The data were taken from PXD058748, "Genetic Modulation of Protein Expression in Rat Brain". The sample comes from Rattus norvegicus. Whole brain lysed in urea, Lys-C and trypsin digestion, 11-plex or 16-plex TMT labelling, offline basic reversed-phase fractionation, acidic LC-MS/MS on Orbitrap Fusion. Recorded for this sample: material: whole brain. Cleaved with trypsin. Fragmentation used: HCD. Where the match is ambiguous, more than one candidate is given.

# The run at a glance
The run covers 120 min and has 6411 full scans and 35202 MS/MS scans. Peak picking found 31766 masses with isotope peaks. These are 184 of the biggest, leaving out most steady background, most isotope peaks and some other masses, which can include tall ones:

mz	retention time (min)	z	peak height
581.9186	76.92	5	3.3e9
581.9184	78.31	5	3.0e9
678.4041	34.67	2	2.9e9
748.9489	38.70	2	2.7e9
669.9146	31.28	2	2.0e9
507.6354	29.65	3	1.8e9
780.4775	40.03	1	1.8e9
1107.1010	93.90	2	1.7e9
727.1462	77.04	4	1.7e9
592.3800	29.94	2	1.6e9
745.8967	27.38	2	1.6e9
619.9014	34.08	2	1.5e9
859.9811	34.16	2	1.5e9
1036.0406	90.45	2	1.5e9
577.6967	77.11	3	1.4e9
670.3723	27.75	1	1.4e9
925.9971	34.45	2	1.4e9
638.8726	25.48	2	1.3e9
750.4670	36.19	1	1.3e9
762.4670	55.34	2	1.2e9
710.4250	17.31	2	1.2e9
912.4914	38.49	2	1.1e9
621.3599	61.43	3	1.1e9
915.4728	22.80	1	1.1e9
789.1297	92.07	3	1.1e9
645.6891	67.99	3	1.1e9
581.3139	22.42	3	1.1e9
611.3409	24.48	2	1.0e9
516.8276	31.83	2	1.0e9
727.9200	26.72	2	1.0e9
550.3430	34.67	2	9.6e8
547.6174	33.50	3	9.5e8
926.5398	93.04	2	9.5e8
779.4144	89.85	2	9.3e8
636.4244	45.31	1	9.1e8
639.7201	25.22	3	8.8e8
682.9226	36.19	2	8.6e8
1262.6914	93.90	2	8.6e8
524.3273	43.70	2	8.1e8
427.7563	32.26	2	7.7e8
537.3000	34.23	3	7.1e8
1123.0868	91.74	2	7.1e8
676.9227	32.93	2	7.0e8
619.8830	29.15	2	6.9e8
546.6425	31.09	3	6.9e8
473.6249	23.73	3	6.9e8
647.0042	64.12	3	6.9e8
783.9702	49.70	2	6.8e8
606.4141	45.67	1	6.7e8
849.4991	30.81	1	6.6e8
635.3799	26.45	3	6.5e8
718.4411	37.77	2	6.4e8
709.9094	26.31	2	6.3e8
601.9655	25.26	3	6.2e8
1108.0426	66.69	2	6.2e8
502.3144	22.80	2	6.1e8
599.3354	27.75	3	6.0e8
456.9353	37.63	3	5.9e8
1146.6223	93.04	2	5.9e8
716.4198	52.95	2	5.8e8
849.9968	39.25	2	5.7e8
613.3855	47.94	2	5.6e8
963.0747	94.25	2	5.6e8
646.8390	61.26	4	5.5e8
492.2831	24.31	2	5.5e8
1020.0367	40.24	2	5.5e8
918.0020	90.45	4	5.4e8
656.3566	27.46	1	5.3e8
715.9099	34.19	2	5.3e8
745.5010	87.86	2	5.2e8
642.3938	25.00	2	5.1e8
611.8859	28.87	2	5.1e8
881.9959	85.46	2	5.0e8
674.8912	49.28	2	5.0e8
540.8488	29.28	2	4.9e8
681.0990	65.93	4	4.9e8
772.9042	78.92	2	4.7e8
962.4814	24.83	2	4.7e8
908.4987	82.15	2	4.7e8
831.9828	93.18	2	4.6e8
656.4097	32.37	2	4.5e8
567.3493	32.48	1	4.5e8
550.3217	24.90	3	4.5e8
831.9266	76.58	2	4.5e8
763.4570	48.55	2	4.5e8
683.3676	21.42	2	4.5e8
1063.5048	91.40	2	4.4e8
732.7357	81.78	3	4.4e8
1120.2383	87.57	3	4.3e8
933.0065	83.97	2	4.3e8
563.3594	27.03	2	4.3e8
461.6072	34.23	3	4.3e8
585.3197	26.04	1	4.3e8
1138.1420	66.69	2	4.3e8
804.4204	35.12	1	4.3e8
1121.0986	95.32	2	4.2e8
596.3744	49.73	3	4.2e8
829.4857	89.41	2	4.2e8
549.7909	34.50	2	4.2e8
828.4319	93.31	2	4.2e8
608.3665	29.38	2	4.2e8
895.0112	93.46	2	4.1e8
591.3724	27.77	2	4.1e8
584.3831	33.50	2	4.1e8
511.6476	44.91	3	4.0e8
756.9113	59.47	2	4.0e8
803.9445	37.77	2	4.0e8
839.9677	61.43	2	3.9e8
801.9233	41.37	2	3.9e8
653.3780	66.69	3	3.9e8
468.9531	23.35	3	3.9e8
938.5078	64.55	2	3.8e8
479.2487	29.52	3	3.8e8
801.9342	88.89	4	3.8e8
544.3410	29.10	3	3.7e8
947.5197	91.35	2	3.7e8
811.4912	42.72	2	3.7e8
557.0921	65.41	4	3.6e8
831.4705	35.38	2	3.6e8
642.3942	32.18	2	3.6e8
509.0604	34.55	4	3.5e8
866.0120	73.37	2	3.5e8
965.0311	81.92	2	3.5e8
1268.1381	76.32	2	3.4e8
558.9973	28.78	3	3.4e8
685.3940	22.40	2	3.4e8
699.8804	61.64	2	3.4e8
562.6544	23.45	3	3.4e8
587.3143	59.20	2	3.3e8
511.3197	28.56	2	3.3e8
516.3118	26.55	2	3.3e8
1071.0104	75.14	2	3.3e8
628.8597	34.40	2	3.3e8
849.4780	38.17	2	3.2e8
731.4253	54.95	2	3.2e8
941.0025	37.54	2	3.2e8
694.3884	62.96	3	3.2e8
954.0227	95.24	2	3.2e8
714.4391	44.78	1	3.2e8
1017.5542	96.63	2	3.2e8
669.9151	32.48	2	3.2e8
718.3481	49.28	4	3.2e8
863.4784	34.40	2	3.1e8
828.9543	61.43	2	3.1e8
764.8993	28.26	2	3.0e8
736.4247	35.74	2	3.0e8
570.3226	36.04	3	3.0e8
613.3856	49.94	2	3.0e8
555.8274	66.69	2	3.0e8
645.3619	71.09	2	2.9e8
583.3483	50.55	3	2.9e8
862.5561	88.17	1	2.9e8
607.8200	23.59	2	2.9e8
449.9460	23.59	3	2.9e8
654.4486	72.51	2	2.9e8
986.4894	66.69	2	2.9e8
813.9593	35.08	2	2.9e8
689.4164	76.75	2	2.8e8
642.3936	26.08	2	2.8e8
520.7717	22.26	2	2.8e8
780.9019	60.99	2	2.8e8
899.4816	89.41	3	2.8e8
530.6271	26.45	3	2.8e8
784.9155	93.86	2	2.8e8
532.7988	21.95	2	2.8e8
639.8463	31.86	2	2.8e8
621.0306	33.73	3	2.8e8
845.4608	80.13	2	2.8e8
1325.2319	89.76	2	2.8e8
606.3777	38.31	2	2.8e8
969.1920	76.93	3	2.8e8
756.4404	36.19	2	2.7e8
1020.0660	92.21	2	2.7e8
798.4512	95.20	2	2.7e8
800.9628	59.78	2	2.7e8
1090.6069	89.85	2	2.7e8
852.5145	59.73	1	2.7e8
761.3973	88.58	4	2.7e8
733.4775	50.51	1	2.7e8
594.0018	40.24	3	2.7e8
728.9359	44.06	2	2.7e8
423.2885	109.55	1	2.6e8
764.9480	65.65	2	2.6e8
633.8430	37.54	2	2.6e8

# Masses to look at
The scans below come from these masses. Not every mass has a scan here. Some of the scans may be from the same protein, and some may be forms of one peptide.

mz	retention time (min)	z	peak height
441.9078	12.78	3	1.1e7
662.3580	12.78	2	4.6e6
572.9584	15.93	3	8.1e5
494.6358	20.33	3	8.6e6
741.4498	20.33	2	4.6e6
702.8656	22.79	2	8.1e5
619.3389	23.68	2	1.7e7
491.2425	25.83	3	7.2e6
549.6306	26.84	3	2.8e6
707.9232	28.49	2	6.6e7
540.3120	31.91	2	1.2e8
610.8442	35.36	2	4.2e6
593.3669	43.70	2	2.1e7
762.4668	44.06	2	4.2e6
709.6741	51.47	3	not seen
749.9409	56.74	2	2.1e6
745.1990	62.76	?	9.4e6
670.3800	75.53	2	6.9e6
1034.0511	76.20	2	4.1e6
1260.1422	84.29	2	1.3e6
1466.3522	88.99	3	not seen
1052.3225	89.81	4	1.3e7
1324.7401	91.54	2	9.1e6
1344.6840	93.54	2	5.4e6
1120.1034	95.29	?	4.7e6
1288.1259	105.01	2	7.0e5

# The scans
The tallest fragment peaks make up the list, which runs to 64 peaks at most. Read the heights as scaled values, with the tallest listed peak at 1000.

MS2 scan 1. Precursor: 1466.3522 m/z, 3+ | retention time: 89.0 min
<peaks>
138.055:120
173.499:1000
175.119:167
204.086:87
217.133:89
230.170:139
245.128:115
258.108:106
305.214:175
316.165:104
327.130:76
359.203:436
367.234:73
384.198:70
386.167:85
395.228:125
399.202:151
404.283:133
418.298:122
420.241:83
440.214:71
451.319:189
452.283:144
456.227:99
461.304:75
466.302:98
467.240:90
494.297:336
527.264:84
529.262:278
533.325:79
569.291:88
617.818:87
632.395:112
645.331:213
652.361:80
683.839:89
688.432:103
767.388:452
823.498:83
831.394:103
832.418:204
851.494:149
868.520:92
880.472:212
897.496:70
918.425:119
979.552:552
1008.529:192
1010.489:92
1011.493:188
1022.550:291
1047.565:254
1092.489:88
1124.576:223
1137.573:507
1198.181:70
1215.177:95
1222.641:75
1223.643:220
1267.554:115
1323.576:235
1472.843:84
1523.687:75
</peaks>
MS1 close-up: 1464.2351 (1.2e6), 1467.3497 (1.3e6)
Call: [TMTpro]-M[Oxidation]YTDIQEPMLNAAQEQFGGNPFATVGSSSSSGEGTQPSR
Confidence in the match: 45%
Lower-ranked matches: [TMTpro]-MYTDIQEPM[Oxidation]LNAAQEQFGGNPFATVGSSSSSGEGTQPSR, probability 15%
Positional isomers that this scan does not fully resolve.
Fragment annotation under the best match: 175.12 -> y1, 359.20 -> y3, 645.33 -> y6, 918.43 -> y9, 1092.49 -> y11, 1323.58 -> y14, 1523.69 -> y16, 831.39 -> b4, 652.36 -> b3-CH4SO, 767.39 -> b4-CH4SO, 880.47 -> b5-CH4SO, 1008.53 -> b6-CH4SO, 1137.57 -> b7-CH4SO, 305.21 -> intact tag

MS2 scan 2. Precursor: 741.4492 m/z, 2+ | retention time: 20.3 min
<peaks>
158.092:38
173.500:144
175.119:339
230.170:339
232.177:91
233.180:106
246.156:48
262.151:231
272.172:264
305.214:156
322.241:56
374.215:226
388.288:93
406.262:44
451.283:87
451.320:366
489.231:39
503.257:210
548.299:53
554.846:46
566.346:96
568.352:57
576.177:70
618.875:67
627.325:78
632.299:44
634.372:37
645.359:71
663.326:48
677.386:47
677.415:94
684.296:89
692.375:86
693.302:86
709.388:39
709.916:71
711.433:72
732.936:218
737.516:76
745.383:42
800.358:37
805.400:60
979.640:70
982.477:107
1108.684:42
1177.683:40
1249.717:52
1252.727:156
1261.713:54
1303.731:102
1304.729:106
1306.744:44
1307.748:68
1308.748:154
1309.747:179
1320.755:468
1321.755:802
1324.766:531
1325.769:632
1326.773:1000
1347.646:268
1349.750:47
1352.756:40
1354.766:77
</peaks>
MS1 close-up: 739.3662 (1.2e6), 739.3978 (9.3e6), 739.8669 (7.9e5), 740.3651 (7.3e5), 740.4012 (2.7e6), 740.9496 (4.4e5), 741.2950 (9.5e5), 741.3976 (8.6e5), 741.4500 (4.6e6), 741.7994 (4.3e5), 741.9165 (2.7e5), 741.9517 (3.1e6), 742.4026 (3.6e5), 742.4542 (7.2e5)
Call: [TMTpro]-K[TMTpro]LEEQAR
Confidence in the match: 99%
Fragment annotation: 175.12 -> y1, 246.16 -> y2, 374.22 -> y3, 503.26 -> y4, 632.30 -> y5, 745.38 -> y6, 737.52 -> b1, 979.64 -> b3, 1108.68 -> b4, 554.85 -> b4 2+, 618.88 -> b5 2+, 158.09 -> y1-NH3, 732.94 -> precursor-NH3 2+, 305.21 -> intact tag

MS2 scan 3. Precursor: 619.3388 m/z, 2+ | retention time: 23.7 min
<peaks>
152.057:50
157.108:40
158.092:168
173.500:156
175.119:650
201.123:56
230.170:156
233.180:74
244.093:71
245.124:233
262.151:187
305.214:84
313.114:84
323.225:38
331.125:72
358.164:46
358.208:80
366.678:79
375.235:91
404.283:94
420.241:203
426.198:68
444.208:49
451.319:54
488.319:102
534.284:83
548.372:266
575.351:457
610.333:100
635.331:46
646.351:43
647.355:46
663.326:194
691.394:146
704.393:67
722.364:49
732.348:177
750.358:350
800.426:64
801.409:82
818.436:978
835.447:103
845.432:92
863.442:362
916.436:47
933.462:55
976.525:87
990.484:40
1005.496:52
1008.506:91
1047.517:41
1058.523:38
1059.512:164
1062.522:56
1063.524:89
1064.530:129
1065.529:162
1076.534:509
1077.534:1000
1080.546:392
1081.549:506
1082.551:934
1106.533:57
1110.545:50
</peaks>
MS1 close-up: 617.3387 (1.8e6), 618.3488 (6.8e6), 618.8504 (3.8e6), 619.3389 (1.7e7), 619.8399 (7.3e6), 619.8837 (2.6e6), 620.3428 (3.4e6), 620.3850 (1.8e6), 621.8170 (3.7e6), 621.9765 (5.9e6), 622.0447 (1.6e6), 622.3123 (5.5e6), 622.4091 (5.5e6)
Call: [TMTpro]-DNESLISR
Confidence in the match: 99%
Fragment annotation: 175.12 -> y1, 262.15 -> y2, 375.24 -> y3, 488.32 -> y4, 575.35 -> y5, 704.39 -> y6, 818.44 -> y7, 420.24 -> b1, 534.28 -> b2, 663.33 -> b3, 750.36 -> b4, 863.44 -> b5, 976.53 -> b6, 157.11 -> y1-H2O, 158.09 -> y1-NH3, 245.12 -> y2-NH3, 358.21 -> y3-NH3, 800.43 -> y7-H2O, 801.41 -> y7-NH3, 732.35 -> b4-H2O, 845.43 -> b5-H2O, 635.33 -> a3, 722.36 -> a4, 835.45 -> a5, 610.33 -> precursor-H2O 2+, 201.12 -> internal-SL, 244.09 -> internal-NE, 313.11 -> internal-NES-H2O, 331.13 -> internal-NES, 444.21 -> internal-NESL, 305.21 -> intact tag

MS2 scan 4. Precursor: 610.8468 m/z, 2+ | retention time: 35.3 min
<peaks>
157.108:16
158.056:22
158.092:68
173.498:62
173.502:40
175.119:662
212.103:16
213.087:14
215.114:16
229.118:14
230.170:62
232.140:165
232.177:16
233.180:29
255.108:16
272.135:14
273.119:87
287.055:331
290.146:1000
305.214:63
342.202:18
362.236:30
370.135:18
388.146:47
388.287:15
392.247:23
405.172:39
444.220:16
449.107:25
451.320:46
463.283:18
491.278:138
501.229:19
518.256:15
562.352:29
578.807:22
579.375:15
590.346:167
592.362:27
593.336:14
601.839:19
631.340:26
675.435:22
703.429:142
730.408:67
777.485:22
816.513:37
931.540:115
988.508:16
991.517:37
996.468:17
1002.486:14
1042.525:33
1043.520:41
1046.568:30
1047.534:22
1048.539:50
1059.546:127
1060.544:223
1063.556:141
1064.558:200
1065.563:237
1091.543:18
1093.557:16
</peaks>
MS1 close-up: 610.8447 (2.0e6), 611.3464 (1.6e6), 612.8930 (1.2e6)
Call: [TMTpro]-GEVLLDDR
Confidence in the match: 90%
Fragment annotation: 175.12 -> y1, 290.15 -> y2, 405.17 -> y3, 518.26 -> y4, 631.34 -> y5, 730.41 -> y6, 362.24 -> b1, 491.28 -> b2, 590.35 -> b3, 703.43 -> b4, 816.51 -> b5, 931.54 -> b6, 1046.57 -> b7, 157.11 -> y1-H2O, 158.09 -> y1-NH3, 272.14 -> y2-H2O, 273.12 -> y2-NH3, 388.15 -> y3-NH3, 501.23 -> y4-NH3, 463.28 -> a2, 562.35 -> a3, 675.44 -> a4, 601.84 -> precursor-H2O 2+, 229.12 -> internal-EV, 342.20 -> internal-EVL, 305.21 -> intact tag

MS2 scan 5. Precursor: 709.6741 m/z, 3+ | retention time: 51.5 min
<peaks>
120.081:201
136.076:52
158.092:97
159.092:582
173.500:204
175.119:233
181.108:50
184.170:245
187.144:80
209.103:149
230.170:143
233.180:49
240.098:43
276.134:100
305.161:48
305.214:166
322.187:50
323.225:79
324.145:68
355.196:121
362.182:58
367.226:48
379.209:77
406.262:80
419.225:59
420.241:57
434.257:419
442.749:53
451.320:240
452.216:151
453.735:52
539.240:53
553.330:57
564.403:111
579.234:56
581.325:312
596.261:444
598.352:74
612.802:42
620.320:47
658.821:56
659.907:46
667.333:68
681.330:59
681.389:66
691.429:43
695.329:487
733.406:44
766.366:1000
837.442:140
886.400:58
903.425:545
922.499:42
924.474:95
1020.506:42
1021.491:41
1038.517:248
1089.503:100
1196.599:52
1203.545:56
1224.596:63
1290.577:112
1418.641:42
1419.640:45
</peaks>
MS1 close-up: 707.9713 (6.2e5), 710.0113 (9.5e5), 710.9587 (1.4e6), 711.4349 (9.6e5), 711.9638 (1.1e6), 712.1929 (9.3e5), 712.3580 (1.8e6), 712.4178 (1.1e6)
Call: [TMTpro]-EFQQSNWHAVGC[Carbamidomethyl]GFR
Confidence in the match: 99%
Fragment annotation: 175.12 -> y1, 322.19 -> y2, 379.21 -> y3, 539.24 -> y4, 596.26 -> y5, 695.33 -> y6, 766.37 -> y7, 903.43 -> y8, 452.22 -> y8 2+, 1089.50 -> y9, 1203.55 -> y10, 1290.58 -> y11, 1418.64 -> y12, 434.26 -> b1, 581.33 -> b2, 837.44 -> b4, 924.47 -> b5, 1038.52 -> b6, 1224.60 -> b7, 681.33 -> b8 2+, 158.09 -> y1-NH3, 305.16 -> y2-NH3, 362.18 -> y3-NH3, 579.23 -> y5-NH3, 886.40 -> y8-NH3, 1020.51 -> b6-H2O, 1021.49 -> b6-NH3, 406.26 -> a1, 553.33 -> a2, 681.39 -> a3, 1196.60 -> a7, 181.11 -> internal-HA-CO, 209.10 -> internal-HA, 276.13 -> internal-FQ, 324.15 -> internal-WH, 120.08 -> Imm-F, 159.09 -> Imm-W, 305.21 -> intact tag, 1419.64 -> y12 M+1

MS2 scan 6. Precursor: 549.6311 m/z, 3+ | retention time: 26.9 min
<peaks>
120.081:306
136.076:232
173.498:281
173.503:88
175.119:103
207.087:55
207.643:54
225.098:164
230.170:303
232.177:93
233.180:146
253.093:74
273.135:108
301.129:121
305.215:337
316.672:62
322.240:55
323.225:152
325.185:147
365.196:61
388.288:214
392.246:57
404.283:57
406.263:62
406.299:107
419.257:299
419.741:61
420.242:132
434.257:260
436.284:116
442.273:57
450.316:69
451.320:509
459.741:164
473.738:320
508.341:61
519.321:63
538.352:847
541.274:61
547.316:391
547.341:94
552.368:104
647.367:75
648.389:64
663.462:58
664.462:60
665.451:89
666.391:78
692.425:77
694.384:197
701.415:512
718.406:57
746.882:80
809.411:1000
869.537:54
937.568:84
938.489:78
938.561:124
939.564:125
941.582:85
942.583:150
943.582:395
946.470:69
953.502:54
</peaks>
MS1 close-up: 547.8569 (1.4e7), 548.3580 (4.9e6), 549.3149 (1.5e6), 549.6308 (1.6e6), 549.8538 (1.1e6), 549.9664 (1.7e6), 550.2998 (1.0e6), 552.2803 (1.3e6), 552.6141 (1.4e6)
Call: [TMTpro]-NQFDHYSK[TMTpro]
Confidence in the match: 99%
Fragment annotation: 451.32 -> y1, 538.35 -> y2, 701.42 -> y3, 419.74 -> y4 2+, 953.50 -> y5, 419.26 -> b1, 547.32 -> b2, 694.38 -> b3, 809.41 -> b4, 946.47 -> b5, 473.74 -> b5 2+, 519.32 -> a2, 666.39 -> a3, 225.10 -> internal-DH-CO, 253.09 -> internal-DH, 273.14 -> internal-HY-CO, 301.13 -> internal-HY, 120.08 -> Imm-F, 136.08 -> Imm-Y, 305.22 -> intact tag

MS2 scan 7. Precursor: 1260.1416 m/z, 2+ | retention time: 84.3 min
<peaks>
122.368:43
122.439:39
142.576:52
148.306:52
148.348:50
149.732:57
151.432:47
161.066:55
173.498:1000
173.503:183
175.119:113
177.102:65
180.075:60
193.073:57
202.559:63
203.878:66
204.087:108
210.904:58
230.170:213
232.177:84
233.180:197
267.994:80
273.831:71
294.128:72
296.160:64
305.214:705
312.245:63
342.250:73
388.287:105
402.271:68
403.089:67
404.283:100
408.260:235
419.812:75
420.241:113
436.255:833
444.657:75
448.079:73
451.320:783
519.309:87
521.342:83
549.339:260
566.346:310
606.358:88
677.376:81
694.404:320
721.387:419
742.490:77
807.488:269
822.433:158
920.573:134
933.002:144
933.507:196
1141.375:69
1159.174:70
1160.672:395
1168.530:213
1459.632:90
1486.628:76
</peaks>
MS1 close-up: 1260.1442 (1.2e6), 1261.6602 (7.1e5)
Call: [TMTpro]-MLGDTC[Carbamidomethyl]ADC[Carbamidomethyl]GTILLQDK[TMTpro]
Confidence in the match: 99%
Fragment annotation: 451.32 -> y1, 566.35 -> y2, 694.40 -> y3, 807.49 -> y4, 920.57 -> y5, 436.26 -> b1, 549.34 -> b2, 606.36 -> b3, 721.39 -> b4, 822.43 -> b5, 1168.53 -> b8, 1486.63 -> b11, 677.38 -> y3-NH3, 408.26 -> a1, 521.34 -> a2, 305.21 -> intact tag

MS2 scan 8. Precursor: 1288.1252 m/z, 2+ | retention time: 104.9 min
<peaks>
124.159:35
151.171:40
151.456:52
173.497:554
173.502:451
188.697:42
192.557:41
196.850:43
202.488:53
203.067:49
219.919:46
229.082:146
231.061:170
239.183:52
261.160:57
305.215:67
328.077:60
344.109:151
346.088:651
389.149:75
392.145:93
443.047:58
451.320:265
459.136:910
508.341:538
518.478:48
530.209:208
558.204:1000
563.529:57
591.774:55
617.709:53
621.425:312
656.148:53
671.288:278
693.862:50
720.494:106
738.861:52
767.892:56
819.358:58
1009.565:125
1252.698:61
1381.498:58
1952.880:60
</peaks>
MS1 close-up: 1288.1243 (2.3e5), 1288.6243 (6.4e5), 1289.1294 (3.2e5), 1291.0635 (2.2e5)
Call: [Acetyl]-ADDDVLFEDVYELC[Carbamidomethyl]EVIGK[TMTpro]
Confidence in the match: 99%
Fragment annotation: 451.32 -> y1, 508.34 -> y2, 621.43 -> y3, 720.49 -> y4, 1009.57 -> y6, 229.08 -> b2, 344.11 -> b3, 459.14 -> b4, 558.20 -> b5, 671.29 -> b6, 530.21 -> a5, 203.07 -> internal-DD-CO, 231.06 -> internal-DD, 261.16 -> internal-LF, 346.09 -> internal-DDD, 389.15 -> internal-C[Carbamidomethyl]EV, 392.15 -> internal-FED, 305.22 -> intact tag

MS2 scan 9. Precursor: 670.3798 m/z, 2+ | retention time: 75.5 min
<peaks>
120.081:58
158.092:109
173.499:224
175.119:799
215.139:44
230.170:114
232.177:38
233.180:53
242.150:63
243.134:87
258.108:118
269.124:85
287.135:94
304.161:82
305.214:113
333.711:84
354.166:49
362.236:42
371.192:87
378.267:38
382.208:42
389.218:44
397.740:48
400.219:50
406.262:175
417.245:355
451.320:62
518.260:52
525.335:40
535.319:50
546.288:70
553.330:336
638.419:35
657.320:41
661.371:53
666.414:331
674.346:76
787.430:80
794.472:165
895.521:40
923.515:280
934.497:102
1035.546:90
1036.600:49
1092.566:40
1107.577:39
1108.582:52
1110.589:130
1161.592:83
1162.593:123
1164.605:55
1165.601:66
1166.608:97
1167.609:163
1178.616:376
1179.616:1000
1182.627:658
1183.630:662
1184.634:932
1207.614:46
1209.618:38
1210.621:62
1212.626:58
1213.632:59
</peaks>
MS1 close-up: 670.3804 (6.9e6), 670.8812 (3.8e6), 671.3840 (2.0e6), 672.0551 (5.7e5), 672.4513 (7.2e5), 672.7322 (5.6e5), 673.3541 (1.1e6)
Call: [TMTpro]-TFLQELER
Confidence in the match: 99%
Fragment annotation: 175.12 -> y1, 304.16 -> y2, 417.25 -> y3, 546.29 -> y4, 674.35 -> y5, 787.43 -> y6, 934.50 -> y7, 406.26 -> b1, 553.33 -> b2, 666.41 -> b3, 794.47 -> b4, 923.52 -> b5, 1036.60 -> b6, 158.09 -> y1-NH3, 287.14 -> y2-NH3, 400.22 -> y3-NH3, 657.32 -> y5-NH3, 535.32 -> b2-H2O, 378.27 -> a1, 525.34 -> a2, 638.42 -> a3, 895.52 -> a5, 661.37 -> precursor-H2O 2+, 371.19 -> internal-LQE, 389.22 -> internal-FLQ, 518.26 -> internal-FLQE, 120.08 -> Imm-F, 305.21 -> intact tag

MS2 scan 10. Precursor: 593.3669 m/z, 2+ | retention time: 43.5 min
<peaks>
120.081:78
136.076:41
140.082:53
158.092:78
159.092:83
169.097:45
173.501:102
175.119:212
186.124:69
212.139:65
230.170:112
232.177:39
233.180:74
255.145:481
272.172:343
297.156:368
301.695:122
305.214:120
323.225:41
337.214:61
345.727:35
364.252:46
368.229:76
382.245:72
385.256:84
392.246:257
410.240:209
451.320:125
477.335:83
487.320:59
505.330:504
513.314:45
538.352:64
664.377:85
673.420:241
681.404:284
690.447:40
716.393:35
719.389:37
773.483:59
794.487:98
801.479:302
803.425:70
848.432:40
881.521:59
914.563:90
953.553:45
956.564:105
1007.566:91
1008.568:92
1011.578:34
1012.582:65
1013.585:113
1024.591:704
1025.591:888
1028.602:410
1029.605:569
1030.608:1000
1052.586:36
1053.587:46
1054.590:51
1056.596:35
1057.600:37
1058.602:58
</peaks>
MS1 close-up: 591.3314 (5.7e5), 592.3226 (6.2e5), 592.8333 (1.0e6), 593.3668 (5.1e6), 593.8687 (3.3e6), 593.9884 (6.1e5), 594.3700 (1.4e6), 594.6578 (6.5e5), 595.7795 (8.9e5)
Call: [TMTpro]-SLPAQIPR
Confidence in the match: 60%
Lower-ranked matches: [TMTpro]-SLPAIQPR, probability 15%
These differ by one swap of neighbours.
Fragment annotation under the best match: 175.12 -> y1, 272.17 -> y2, 385.26 -> y3, 513.31 -> y4, 681.40 -> y6, 794.49 -> y7, 392.25 -> b1, 505.33 -> b2, 673.42 -> b4, 801.48 -> b5, 914.56 -> b6, 158.09 -> y1-NH3, 255.15 -> y2-NH3, 368.23 -> y3-NH3, 664.38 -> y6-NH3, 487.32 -> b2-H2O, 364.25 -> a1, 477.34 -> a2, 773.48 -> a5, 297.16 -> internal-PAQ, 410.24 -> internal-LPAQ, 305.21 -> intact tag

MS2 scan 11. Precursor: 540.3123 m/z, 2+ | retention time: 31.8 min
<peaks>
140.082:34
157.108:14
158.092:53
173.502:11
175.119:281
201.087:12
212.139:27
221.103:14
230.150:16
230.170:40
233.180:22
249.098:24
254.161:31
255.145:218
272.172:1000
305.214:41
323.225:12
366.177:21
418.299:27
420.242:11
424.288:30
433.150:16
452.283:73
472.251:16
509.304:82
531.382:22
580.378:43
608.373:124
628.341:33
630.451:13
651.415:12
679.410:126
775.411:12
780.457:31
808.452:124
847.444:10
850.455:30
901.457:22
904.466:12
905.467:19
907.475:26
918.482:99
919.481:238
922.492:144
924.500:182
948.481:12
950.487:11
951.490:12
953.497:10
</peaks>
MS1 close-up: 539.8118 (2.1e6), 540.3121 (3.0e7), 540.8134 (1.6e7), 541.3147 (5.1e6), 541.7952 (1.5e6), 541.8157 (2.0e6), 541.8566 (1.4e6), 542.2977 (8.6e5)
Call: [TMTpro]-FGVAEPR
Confidence in the match: 99%
Fragment annotation: 175.12 -> y1, 272.17 -> y2, 472.25 -> y4, 628.34 -> y6, 452.28 -> b1, 509.30 -> b2, 608.37 -> b3, 679.41 -> b4, 808.45 -> b5, 157.11 -> y1-H2O, 158.09 -> y1-NH3, 254.16 -> y2-H2O, 255.15 -> y2-NH3, 424.29 -> a1, 580.38 -> a3, 651.42 -> a4, 780.46 -> a5, 201.09 -> internal-AE, 305.21 -> intact tag

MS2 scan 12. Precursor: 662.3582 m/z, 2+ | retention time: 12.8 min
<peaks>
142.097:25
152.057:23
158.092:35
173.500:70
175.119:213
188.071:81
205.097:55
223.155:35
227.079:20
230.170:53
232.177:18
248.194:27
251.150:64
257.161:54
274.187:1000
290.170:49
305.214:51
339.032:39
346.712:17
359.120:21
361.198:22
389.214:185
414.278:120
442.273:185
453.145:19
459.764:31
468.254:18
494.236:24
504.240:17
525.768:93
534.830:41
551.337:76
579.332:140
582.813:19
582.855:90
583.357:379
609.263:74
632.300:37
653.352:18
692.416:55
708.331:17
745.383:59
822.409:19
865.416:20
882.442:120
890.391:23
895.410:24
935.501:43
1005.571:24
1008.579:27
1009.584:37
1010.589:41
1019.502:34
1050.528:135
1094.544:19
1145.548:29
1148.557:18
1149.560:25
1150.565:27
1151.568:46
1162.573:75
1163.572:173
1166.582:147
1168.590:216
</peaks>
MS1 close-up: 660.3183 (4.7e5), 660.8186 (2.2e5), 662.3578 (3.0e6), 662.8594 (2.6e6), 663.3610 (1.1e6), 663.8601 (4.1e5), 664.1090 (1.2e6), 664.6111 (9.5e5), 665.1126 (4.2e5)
Call: [TMTpro]-HHLQDDVR
Confidence in the match: 99%
Fragment annotation: 175.12 -> y1, 274.19 -> y2, 389.21 -> y3, 504.24 -> y4, 632.30 -> y5, 745.38 -> y6, 882.44 -> y7, 442.27 -> b1, 579.33 -> b2, 692.42 -> b3, 935.50 -> b5, 468.25 -> b5 2+, 1050.53 -> b6, 525.77 -> b6 2+, 158.09 -> y1-NH3, 257.16 -> y2-NH3, 865.42 -> y7-NH3, 414.28 -> a1, 551.34 -> a2, 653.35 -> precursor-H2O 2+, 223.16 -> internal-HL-CO, 251.15 -> internal-HL, 359.12 -> internal-QDD, 494.24 -> internal-HLQD, 305.21 -> intact tag

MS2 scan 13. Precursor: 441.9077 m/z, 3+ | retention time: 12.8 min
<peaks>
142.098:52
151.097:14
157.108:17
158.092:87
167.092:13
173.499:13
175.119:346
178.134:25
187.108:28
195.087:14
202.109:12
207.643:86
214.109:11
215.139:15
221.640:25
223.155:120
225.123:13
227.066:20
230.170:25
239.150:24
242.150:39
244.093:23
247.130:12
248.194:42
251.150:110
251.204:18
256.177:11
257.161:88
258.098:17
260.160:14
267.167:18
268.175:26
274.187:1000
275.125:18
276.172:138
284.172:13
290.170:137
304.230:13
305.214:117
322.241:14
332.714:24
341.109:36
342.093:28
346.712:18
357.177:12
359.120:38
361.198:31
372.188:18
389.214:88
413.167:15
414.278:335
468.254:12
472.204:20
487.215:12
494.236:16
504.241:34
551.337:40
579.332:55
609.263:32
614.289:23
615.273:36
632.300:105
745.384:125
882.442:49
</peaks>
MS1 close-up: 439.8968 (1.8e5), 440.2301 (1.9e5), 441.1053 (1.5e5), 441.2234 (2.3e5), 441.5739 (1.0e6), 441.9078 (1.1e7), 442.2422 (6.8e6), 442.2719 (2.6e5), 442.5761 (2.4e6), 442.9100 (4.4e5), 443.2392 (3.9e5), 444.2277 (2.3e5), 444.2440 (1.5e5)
Same neutral mass as scan 12, in a different charge state and at about the same time. Shared peaks include scan 12's b5 2+, y1, y2, y3, y4, y5, y6 and y7.
Call: [TMTpro]-HHLQDDVR
Confidence in the match: 99%
Fragment annotation: 175.12 -> y1, 274.19 -> y2, 389.21 -> y3, 504.24 -> y4, 632.30 -> y5, 745.38 -> y6, 882.44 -> y7, 221.64 -> b1 2+, 579.33 -> b2, 290.17 -> b2 2+, 346.71 -> b3 2+, 468.25 -> b5 2+, 157.11 -> y1-H2O, 158.09 -> y1-NH3, 256.18 -> y2-H2O, 257.16 -> y2-NH3, 372.19 -> y3-NH3, 487.22 -> y4-NH3, 614.29 -> y5-H2O, 615.27 -> y5-NH3, 414.28 -> a1, 551.34 -> a2, 223.16 -> internal-HL-CO, 242.15 -> internal-LQ, 244.09 -> internal-QD, 251.15 -> internal-HL, 357.18 -> internal-LQD, 359.12 -> internal-QDD, 472.20 -> internal-LQDD, 494.24 -> internal-HLQD, 305.21 -> intact tag

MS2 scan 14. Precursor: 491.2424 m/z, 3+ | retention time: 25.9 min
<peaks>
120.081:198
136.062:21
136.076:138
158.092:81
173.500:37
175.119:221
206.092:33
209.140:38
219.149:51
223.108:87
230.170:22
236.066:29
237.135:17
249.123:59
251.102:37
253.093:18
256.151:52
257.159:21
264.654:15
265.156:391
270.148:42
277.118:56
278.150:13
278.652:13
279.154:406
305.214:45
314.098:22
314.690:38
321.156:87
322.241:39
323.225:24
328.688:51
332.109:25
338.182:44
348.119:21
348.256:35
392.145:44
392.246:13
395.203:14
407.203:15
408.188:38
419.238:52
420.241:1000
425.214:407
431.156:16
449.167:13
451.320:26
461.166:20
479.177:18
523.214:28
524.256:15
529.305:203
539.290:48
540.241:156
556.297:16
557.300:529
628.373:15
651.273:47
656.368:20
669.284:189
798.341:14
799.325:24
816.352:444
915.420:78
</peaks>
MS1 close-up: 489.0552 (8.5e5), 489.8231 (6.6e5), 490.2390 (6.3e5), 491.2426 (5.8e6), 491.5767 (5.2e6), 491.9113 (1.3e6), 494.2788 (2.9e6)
Call: [TMTpro]-DHVFEDSYR
Confidence in the match: 99%
Fragment annotation: 175.12 -> y1, 338.18 -> y2, 425.21 -> y3, 540.24 -> y4, 669.28 -> y5, 816.35 -> y6, 915.42 -> y7, 420.24 -> b1, 557.30 -> b2, 279.15 -> b2 2+, 656.37 -> b3, 328.69 -> b3 2+, 524.26 -> b6 2+, 158.09 -> y1-NH3, 321.16 -> y2-NH3, 407.20 -> y3-H2O, 408.19 -> y3-NH3, 523.21 -> y4-NH3, 651.27 -> y5-H2O, 798.34 -> y6-H2O, 799.33 -> y6-NH3, 539.29 -> b2-H2O, 270.15 -> b2-H2O 2+, 392.25 -> a1, 529.31 -> a2, 628.37 -> a3, 209.14 -> internal-HV-CO, 223.11 -> internal-SY-CO, 237.14 -> internal-HV, 249.12 -> internal-FE-CO, 251.10 -> internal-SY, 277.12 -> internal-FE, 314.10 -> internal-EDS-H2O, 332.11 -> internal-EDS, 392.15 -> internal-FED, 479.18 -> internal-FEDS, 120.08 -> Imm-F, 136.08 -> Imm-Y, 305.21 -> intact tag

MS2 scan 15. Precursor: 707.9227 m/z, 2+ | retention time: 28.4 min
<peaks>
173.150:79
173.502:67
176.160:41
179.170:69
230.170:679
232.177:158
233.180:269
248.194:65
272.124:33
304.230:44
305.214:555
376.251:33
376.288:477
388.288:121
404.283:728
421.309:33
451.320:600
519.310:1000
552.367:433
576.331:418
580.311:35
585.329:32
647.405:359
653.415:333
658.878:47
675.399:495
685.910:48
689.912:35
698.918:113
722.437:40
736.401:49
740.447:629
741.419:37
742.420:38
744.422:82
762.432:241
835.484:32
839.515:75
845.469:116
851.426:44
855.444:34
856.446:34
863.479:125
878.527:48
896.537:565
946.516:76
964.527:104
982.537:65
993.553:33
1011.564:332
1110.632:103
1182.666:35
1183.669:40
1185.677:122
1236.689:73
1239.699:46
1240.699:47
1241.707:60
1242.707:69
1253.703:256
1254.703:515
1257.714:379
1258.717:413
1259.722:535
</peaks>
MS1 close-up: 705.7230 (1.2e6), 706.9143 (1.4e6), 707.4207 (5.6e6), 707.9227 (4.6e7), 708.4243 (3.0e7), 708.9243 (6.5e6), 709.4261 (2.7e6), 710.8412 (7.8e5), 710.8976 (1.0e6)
Call: [TMTpro]-VDGVSTTK[TMTpro]
Confidence in the match: 99%
Fragment annotation: 451.32 -> y1, 552.37 -> y2, 653.42 -> y3, 740.45 -> y4, 839.52 -> y5, 896.54 -> y6, 1011.56 -> y7, 404.28 -> b1, 519.31 -> b2, 576.33 -> b3, 675.40 -> b4, 762.43 -> b5, 863.48 -> b6, 964.53 -> b7, 722.44 -> y4-H2O, 878.53 -> y6-H2O, 993.55 -> y7-H2O, 744.42 -> b5-H2O, 845.47 -> b6-H2O, 946.52 -> b7-H2O, 376.29 -> a1, 647.41 -> a4, 835.48 -> a6, 698.92 -> precursor-H2O 2+, 272.12 -> internal-DGV, 305.21 -> intact tag

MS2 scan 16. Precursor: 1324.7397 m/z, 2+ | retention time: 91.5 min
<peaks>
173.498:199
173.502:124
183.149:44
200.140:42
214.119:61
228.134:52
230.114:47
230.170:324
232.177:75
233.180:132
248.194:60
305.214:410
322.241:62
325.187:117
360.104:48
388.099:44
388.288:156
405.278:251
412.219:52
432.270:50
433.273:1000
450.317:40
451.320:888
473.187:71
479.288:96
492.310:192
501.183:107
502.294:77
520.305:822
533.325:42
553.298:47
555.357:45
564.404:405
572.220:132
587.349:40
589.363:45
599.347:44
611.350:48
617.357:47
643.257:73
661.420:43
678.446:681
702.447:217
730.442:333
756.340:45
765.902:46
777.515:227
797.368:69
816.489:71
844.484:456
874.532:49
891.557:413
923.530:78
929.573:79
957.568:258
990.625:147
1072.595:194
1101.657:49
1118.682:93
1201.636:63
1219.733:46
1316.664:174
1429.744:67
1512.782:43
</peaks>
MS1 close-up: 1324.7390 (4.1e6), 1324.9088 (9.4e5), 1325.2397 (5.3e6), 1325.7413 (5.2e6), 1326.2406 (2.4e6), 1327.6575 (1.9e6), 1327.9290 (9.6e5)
Call: [TMTpro]-QSPINIDEDLTQVNVNLK[TMTpro]
Confidence in the match: 99%
Fragment annotation: 451.32 -> y1, 564.40 -> y2, 678.45 -> y3, 777.52 -> y4, 891.56 -> y5, 990.63 -> y6, 1118.68 -> y7, 1219.73 -> y8, 433.27 -> b1, 520.31 -> b2, 617.36 -> b3, 730.44 -> b4, 844.48 -> b5, 957.57 -> b6, 1072.60 -> b7, 1201.64 -> b8, 1316.66 -> b9, 1429.74 -> b10, 661.42 -> y3-NH3, 874.53 -> y5-NH3, 1101.66 -> y7-NH3, 502.29 -> b2-H2O, 599.35 -> b3-H2O, 1512.78 -> b11-H2O, 405.28 -> a1, 492.31 -> a2, 589.36 -> a3, 702.45 -> a4, 816.49 -> a5, 929.57 -> a6, 200.14 -> internal-IN-CO, 214.12 -> internal-VN, 228.13 -> internal-IN, 230.11 -> internal-TQ, 325.19 -> internal-PIN, 360.10 -> internal-DED, 412.22 -> internal-SPIN, 473.19 -> internal-IDED, 553.30 -> internal-PINID, 305.21 -> intact tag

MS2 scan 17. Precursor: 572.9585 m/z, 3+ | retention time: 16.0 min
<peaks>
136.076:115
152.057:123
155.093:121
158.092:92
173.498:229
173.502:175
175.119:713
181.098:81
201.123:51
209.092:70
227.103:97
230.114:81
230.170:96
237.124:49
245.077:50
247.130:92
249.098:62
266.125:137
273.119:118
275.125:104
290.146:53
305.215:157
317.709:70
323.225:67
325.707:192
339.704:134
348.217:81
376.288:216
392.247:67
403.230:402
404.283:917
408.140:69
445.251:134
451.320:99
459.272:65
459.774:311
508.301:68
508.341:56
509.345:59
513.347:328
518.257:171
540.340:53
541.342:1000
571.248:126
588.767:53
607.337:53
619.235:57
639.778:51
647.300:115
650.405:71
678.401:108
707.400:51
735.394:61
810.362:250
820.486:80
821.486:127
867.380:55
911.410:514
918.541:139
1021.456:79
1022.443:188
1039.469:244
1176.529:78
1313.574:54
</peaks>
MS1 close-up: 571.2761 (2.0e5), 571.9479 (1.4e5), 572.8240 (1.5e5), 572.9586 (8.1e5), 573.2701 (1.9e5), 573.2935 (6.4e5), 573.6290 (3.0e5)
Call: [TMTpro]-VHHQTYEDIDR
Confidence in the match: 99%
Fragment annotation: 175.12 -> y1, 290.15 -> y2, 403.23 -> y3, 518.26 -> y4, 647.30 -> y5, 810.36 -> y6, 911.41 -> y7, 1039.47 -> y8, 1176.53 -> y9, 588.77 -> y9 2+, 404.28 -> b1, 541.34 -> b2, 678.40 -> b3, 339.70 -> b3 2+, 158.09 -> y1-NH3, 273.12 -> y2-NH3, 1021.46 -> y8-H2O, 1022.44 -> y8-NH3, 445.25 -> b5-H2O 2+, 376.29 -> a1, 513.35 -> a2, 650.41 -> a3, 230.11 -> internal-QT, 245.08 -> internal-ED, 247.13 -> internal-HH-CO, 266.13 -> internal-HQ, 275.13 -> internal-HH, 408.14 -> internal-YED, 136.08 -> Imm-Y, 305.22 -> intact tag

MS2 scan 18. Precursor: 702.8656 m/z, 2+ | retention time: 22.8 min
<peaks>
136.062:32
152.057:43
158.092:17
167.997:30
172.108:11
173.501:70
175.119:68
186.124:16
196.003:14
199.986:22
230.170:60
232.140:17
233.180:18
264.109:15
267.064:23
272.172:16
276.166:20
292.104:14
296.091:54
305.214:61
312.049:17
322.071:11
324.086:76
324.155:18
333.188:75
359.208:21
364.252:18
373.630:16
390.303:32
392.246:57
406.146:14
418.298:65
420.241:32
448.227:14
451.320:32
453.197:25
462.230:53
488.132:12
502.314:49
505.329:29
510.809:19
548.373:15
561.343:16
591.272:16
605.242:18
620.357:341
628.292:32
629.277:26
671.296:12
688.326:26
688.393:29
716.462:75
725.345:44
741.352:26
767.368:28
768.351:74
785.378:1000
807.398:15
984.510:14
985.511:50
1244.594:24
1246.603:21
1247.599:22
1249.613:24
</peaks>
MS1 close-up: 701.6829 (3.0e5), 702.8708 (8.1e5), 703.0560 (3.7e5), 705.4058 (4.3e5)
Call: [TMTpro]-LSDPPEETGR
Confidence in the match: 99%
Fragment annotation: 175.12 -> y1, 232.14 -> y2, 333.19 -> y3, 462.23 -> y4, 591.27 -> y5, 688.33 -> y6, 785.38 -> y7, 418.30 -> b1, 505.33 -> b2, 620.36 -> b3, 158.09 -> y1-NH3, 671.30 -> y6-NH3, 767.37 -> y7-H2O, 768.35 -> y7-NH3, 390.30 -> a1, 324.16 -> internal-PPE, 453.20 -> internal-PPEE, 305.21 -> intact tag

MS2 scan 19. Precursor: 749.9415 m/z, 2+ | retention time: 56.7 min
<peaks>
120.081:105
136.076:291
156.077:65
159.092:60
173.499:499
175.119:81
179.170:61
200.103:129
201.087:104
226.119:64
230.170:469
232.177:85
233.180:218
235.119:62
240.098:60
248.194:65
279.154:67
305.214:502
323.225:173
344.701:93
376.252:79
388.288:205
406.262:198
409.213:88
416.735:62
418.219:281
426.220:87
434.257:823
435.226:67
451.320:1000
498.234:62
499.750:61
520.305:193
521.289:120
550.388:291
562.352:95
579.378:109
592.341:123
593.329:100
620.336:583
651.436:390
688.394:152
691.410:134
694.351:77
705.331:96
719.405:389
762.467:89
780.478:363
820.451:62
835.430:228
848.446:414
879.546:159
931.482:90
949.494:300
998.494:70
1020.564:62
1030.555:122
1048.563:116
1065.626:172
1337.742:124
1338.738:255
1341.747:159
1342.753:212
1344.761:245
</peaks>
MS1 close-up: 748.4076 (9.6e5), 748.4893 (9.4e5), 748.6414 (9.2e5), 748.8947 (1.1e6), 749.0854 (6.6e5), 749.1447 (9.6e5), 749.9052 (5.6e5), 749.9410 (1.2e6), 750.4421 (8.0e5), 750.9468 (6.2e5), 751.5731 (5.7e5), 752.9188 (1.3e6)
Call: [TMTpro]-EWVETVK[TMTpro]
Confidence in the match: 99%
Fragment annotation: 451.32 -> y1, 550.39 -> y2, 651.44 -> y3, 780.48 -> y4, 879.55 -> y5, 1065.63 -> y6, 434.26 -> b1, 620.34 -> b2, 719.41 -> b3, 848.45 -> b4, 949.49 -> b5, 1048.56 -> b6, 762.47 -> y4-H2O, 931.48 -> b5-H2O, 1030.56 -> b6-H2O, 406.26 -> a1, 592.34 -> a2, 691.41 -> a3, 820.45 -> a4, 1020.56 -> a6, 159.09 -> Imm-W, 305.21 -> intact tag

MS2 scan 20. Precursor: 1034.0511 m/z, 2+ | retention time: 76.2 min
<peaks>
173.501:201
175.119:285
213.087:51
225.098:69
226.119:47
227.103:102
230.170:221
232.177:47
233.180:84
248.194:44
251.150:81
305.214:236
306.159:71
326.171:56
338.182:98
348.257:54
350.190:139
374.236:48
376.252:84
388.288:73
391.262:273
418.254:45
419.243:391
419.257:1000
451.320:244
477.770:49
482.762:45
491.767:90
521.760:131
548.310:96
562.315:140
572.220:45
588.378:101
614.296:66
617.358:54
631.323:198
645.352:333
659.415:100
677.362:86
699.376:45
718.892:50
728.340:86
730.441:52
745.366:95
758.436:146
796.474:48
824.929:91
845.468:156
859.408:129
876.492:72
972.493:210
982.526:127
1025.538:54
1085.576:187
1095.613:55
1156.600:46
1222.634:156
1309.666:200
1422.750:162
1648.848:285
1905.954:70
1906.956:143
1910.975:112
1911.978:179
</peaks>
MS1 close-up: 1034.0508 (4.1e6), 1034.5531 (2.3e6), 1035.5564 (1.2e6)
Call: [TMTpro]-NPEISHLLNNPDIMR
Confidence in the match: 99%
Fragment annotation: 175.12 -> y1, 306.16 -> y2, 419.24 -> y3, 631.32 -> y5, 745.37 -> y6, 859.41 -> y7, 972.49 -> y8, 1085.58 -> y9, 1222.63 -> y10, 1309.67 -> y11, 1422.75 -> y12, 419.26 -> b1, 645.35 -> b3, 758.44 -> b4, 845.47 -> b5, 982.53 -> b6, 1095.61 -> b7, 548.31 -> b7 2+, 718.89 -> b10 2+, 1648.85 -> b12, 824.93 -> b12 2+, 614.30 -> y5-NH3, 728.34 -> y6-NH3, 391.26 -> a1, 617.36 -> a3, 730.44 -> a4, 1025.54 -> precursor-NH3 2+, 213.09 -> internal-PD, 225.10 -> internal-SH, 227.10 -> internal-PE, 251.15 -> internal-HL, 326.17 -> internal-PDI, 338.18 -> internal-ISH, 677.36 -> internal-PEISHL, 305.21 -> intact tag

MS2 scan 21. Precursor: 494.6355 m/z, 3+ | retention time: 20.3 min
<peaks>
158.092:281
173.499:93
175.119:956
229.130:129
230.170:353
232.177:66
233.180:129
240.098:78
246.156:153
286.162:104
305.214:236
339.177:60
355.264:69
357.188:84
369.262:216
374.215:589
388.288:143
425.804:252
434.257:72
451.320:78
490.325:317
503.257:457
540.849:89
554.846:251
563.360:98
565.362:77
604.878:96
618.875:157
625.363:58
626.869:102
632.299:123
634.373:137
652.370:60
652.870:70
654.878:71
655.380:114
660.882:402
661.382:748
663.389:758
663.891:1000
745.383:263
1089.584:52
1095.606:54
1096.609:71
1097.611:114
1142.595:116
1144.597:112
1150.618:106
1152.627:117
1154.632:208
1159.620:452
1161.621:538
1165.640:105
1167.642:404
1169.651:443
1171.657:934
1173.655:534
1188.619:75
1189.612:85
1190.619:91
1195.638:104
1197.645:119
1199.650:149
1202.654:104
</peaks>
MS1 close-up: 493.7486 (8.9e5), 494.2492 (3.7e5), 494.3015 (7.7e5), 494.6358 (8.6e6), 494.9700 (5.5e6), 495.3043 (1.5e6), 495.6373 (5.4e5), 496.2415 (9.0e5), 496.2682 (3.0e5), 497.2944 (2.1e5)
The same neutral mass as scan 2, in a different charge state and at about the same time. Recurring here: that scan's b4 2+, b5 2+, y1, y2, y3, y4, y5 and y6.
Call: [TMTpro]-K[TMTpro]LEEQAR
Confidence in the match: 99%
Fragment annotation: 175.12 -> y1, 246.16 -> y2, 374.22 -> y3, 503.26 -> y4, 632.30 -> y5, 745.38 -> y6, 369.26 -> b1 2+, 425.80 -> b2 2+, 490.33 -> b3 2+, 554.85 -> b4 2+, 618.88 -> b5 2+, 158.09 -> y1-NH3, 229.13 -> y2-NH3, 357.19 -> y3-NH3, 305.21 -> intact tag

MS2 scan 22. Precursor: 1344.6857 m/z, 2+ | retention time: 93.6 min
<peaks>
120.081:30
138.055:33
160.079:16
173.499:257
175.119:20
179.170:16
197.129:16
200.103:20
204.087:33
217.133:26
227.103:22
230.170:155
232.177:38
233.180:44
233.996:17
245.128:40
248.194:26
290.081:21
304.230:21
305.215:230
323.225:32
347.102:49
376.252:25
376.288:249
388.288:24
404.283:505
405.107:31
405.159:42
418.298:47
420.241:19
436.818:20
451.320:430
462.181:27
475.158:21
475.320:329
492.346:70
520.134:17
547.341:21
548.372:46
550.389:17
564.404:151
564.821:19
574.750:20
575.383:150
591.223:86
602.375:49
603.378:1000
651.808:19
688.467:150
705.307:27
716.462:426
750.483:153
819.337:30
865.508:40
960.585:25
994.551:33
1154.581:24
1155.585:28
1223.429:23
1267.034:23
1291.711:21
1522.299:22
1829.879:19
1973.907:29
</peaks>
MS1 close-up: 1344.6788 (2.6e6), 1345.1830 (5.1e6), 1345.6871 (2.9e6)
Call: [TMTpro]-VAQIPFC[Carbamidomethyl]GEIDC[Carbamidomethyl]EDWIK[TMTpro]
Confidence in the match: 99%
Fragment annotation: 451.32 -> y1, 564.40 -> y2, 750.48 -> y3, 865.51 -> y4, 994.55 -> y5, 1154.58 -> y6, 404.28 -> b1, 475.32 -> b2, 603.38 -> b3, 716.46 -> b4, 960.59 -> b6, 376.29 -> a1, 575.38 -> a3, 688.47 -> a4, 200.10 -> internal-AQ, 217.13 -> internal-PF-CO, 245.13 -> internal-PF, 290.08 -> internal-C[Carbamidomethyl]E, 347.10 -> internal-C[Carbamidomethyl]GE, 405.11 -> internal-DC[Carbamidomethyl]E, 405.16 -> internal-PFC[Carbamidomethyl], 462.18 -> internal-PFC[Carbamidomethyl]G, 520.13 -> internal-DC[Carbamidomethyl]ED, 591.22 -> internal-PFC[Carbamidomethyl]GE, 120.08 -> Imm-F, 305.22 -> intact tag, 1155.59 -> y6 M+1

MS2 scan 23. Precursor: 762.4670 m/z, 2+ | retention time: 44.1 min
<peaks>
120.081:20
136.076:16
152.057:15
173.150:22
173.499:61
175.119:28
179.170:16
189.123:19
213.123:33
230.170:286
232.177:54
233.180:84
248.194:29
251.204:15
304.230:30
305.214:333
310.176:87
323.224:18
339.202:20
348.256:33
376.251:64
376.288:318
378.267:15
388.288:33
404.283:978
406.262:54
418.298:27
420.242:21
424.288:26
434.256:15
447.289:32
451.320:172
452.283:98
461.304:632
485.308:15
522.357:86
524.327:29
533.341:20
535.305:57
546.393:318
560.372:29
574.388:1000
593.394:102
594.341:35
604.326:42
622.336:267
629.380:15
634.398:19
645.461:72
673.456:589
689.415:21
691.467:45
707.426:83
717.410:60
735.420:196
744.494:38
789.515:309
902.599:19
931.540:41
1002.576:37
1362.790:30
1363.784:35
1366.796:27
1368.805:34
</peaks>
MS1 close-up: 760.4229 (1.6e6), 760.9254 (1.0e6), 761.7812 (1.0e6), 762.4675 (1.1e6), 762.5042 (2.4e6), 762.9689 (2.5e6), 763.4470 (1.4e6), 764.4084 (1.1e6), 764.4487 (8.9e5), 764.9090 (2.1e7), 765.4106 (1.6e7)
Call: [TMTpro]-TESIPVAAK[TMTpro]
Confidence in the match: 99%
Fragment annotation: 451.32 -> y1, 522.36 -> y2, 593.39 -> y3, 789.52 -> y5, 902.60 -> y6, 406.26 -> b1, 535.31 -> b2, 622.34 -> b3, 735.42 -> b4, 931.54 -> b6, 1002.58 -> b7, 604.33 -> b3-H2O, 717.41 -> b4-H2O, 378.27 -> a1, 594.34 -> a3, 707.43 -> a4, 339.20 -> internal-PVAA, 305.21 -> intact tag

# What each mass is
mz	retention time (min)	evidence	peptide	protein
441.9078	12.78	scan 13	[TMTpro]-HHLQDDVR	Ptges2
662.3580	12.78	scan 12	[TMTpro]-HHLQDDVR	Ptges2
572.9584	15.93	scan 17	[TMTpro]-VHHQTYEDIDR	Mrps22
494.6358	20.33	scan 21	[TMTpro]-K[TMTpro]LEEQAR	Cttn
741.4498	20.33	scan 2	[TMTpro]-K[TMTpro]LEEQAR	Cttn
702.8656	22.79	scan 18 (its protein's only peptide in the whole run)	[TMTpro]-LSDPPEETGR	Cmc2 (rests on one peptide)
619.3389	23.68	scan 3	[TMTpro]-DNESLISR	Ache
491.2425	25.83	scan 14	[TMTpro]-DHVFEDSYR	Huwe1
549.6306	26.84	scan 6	[TMTpro]-NQFDHYSK[TMTpro]	Ache
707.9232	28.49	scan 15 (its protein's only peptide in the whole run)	[TMTpro]-VDGVSTTK[TMTpro]	Eif4b (rests on one peptide)
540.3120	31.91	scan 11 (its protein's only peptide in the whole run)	[TMTpro]-FGVAEPR	Cox6c2 (rests on one peptide)
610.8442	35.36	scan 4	[TMTpro]-GEVLLDDR	Pars2
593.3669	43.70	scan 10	[TMTpro]-SLPAQIPR (uncertain)	-
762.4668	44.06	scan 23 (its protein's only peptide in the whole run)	[TMTpro]-TESIPVAAK[TMTpro]	Msra (rests on one peptide)
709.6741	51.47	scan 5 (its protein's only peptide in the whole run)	[TMTpro]-EFQQSNWHAVGC[Carbamidomethyl]GFR	Mat2b (rests on one peptide)
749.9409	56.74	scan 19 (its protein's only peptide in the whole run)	[TMTpro]-EWVETVK[TMTpro]	Nmnat1 (rests on one peptide)
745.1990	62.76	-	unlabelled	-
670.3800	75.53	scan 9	[TMTpro]-TFLQELER	Myo18a
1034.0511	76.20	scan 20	[TMTpro]-NPEISHLLNNPDIMR	Ubqln2
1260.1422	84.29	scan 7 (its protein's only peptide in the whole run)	[TMTpro]-MLGDTC[Carbamidomethyl]ADC[Carbamidomethyl]GTILLQDK[TMTpro]	Znrd2 (rests on one peptide)
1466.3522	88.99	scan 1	[TMTpro]-M[Oxidation]YTDIQEPMLNAAQEQFGGNPFATVGSSSSSGEGTQPSR (only a guess)	Ubqln2, if the peptide is right
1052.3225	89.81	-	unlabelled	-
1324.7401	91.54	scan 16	[TMTpro]-QSPINIDEDLTQVNVNLK[TMTpro]	Ptprz1
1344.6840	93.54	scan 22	[TMTpro]-VAQIPFC[Carbamidomethyl]GEIDC[Carbamidomethyl]EDWIK[TMTpro]	Eprs1
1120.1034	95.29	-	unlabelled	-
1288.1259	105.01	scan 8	[Acetyl]-ADDDVLFEDVYELC[Carbamidomethyl]EVIGK[TMTpro]	Cask

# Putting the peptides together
- Scans 3 and 6: 2 peptides of Acetylcholinesterase (Ache, P37136). These scans cover residues 380-387 and 600-607 of its 614 residues.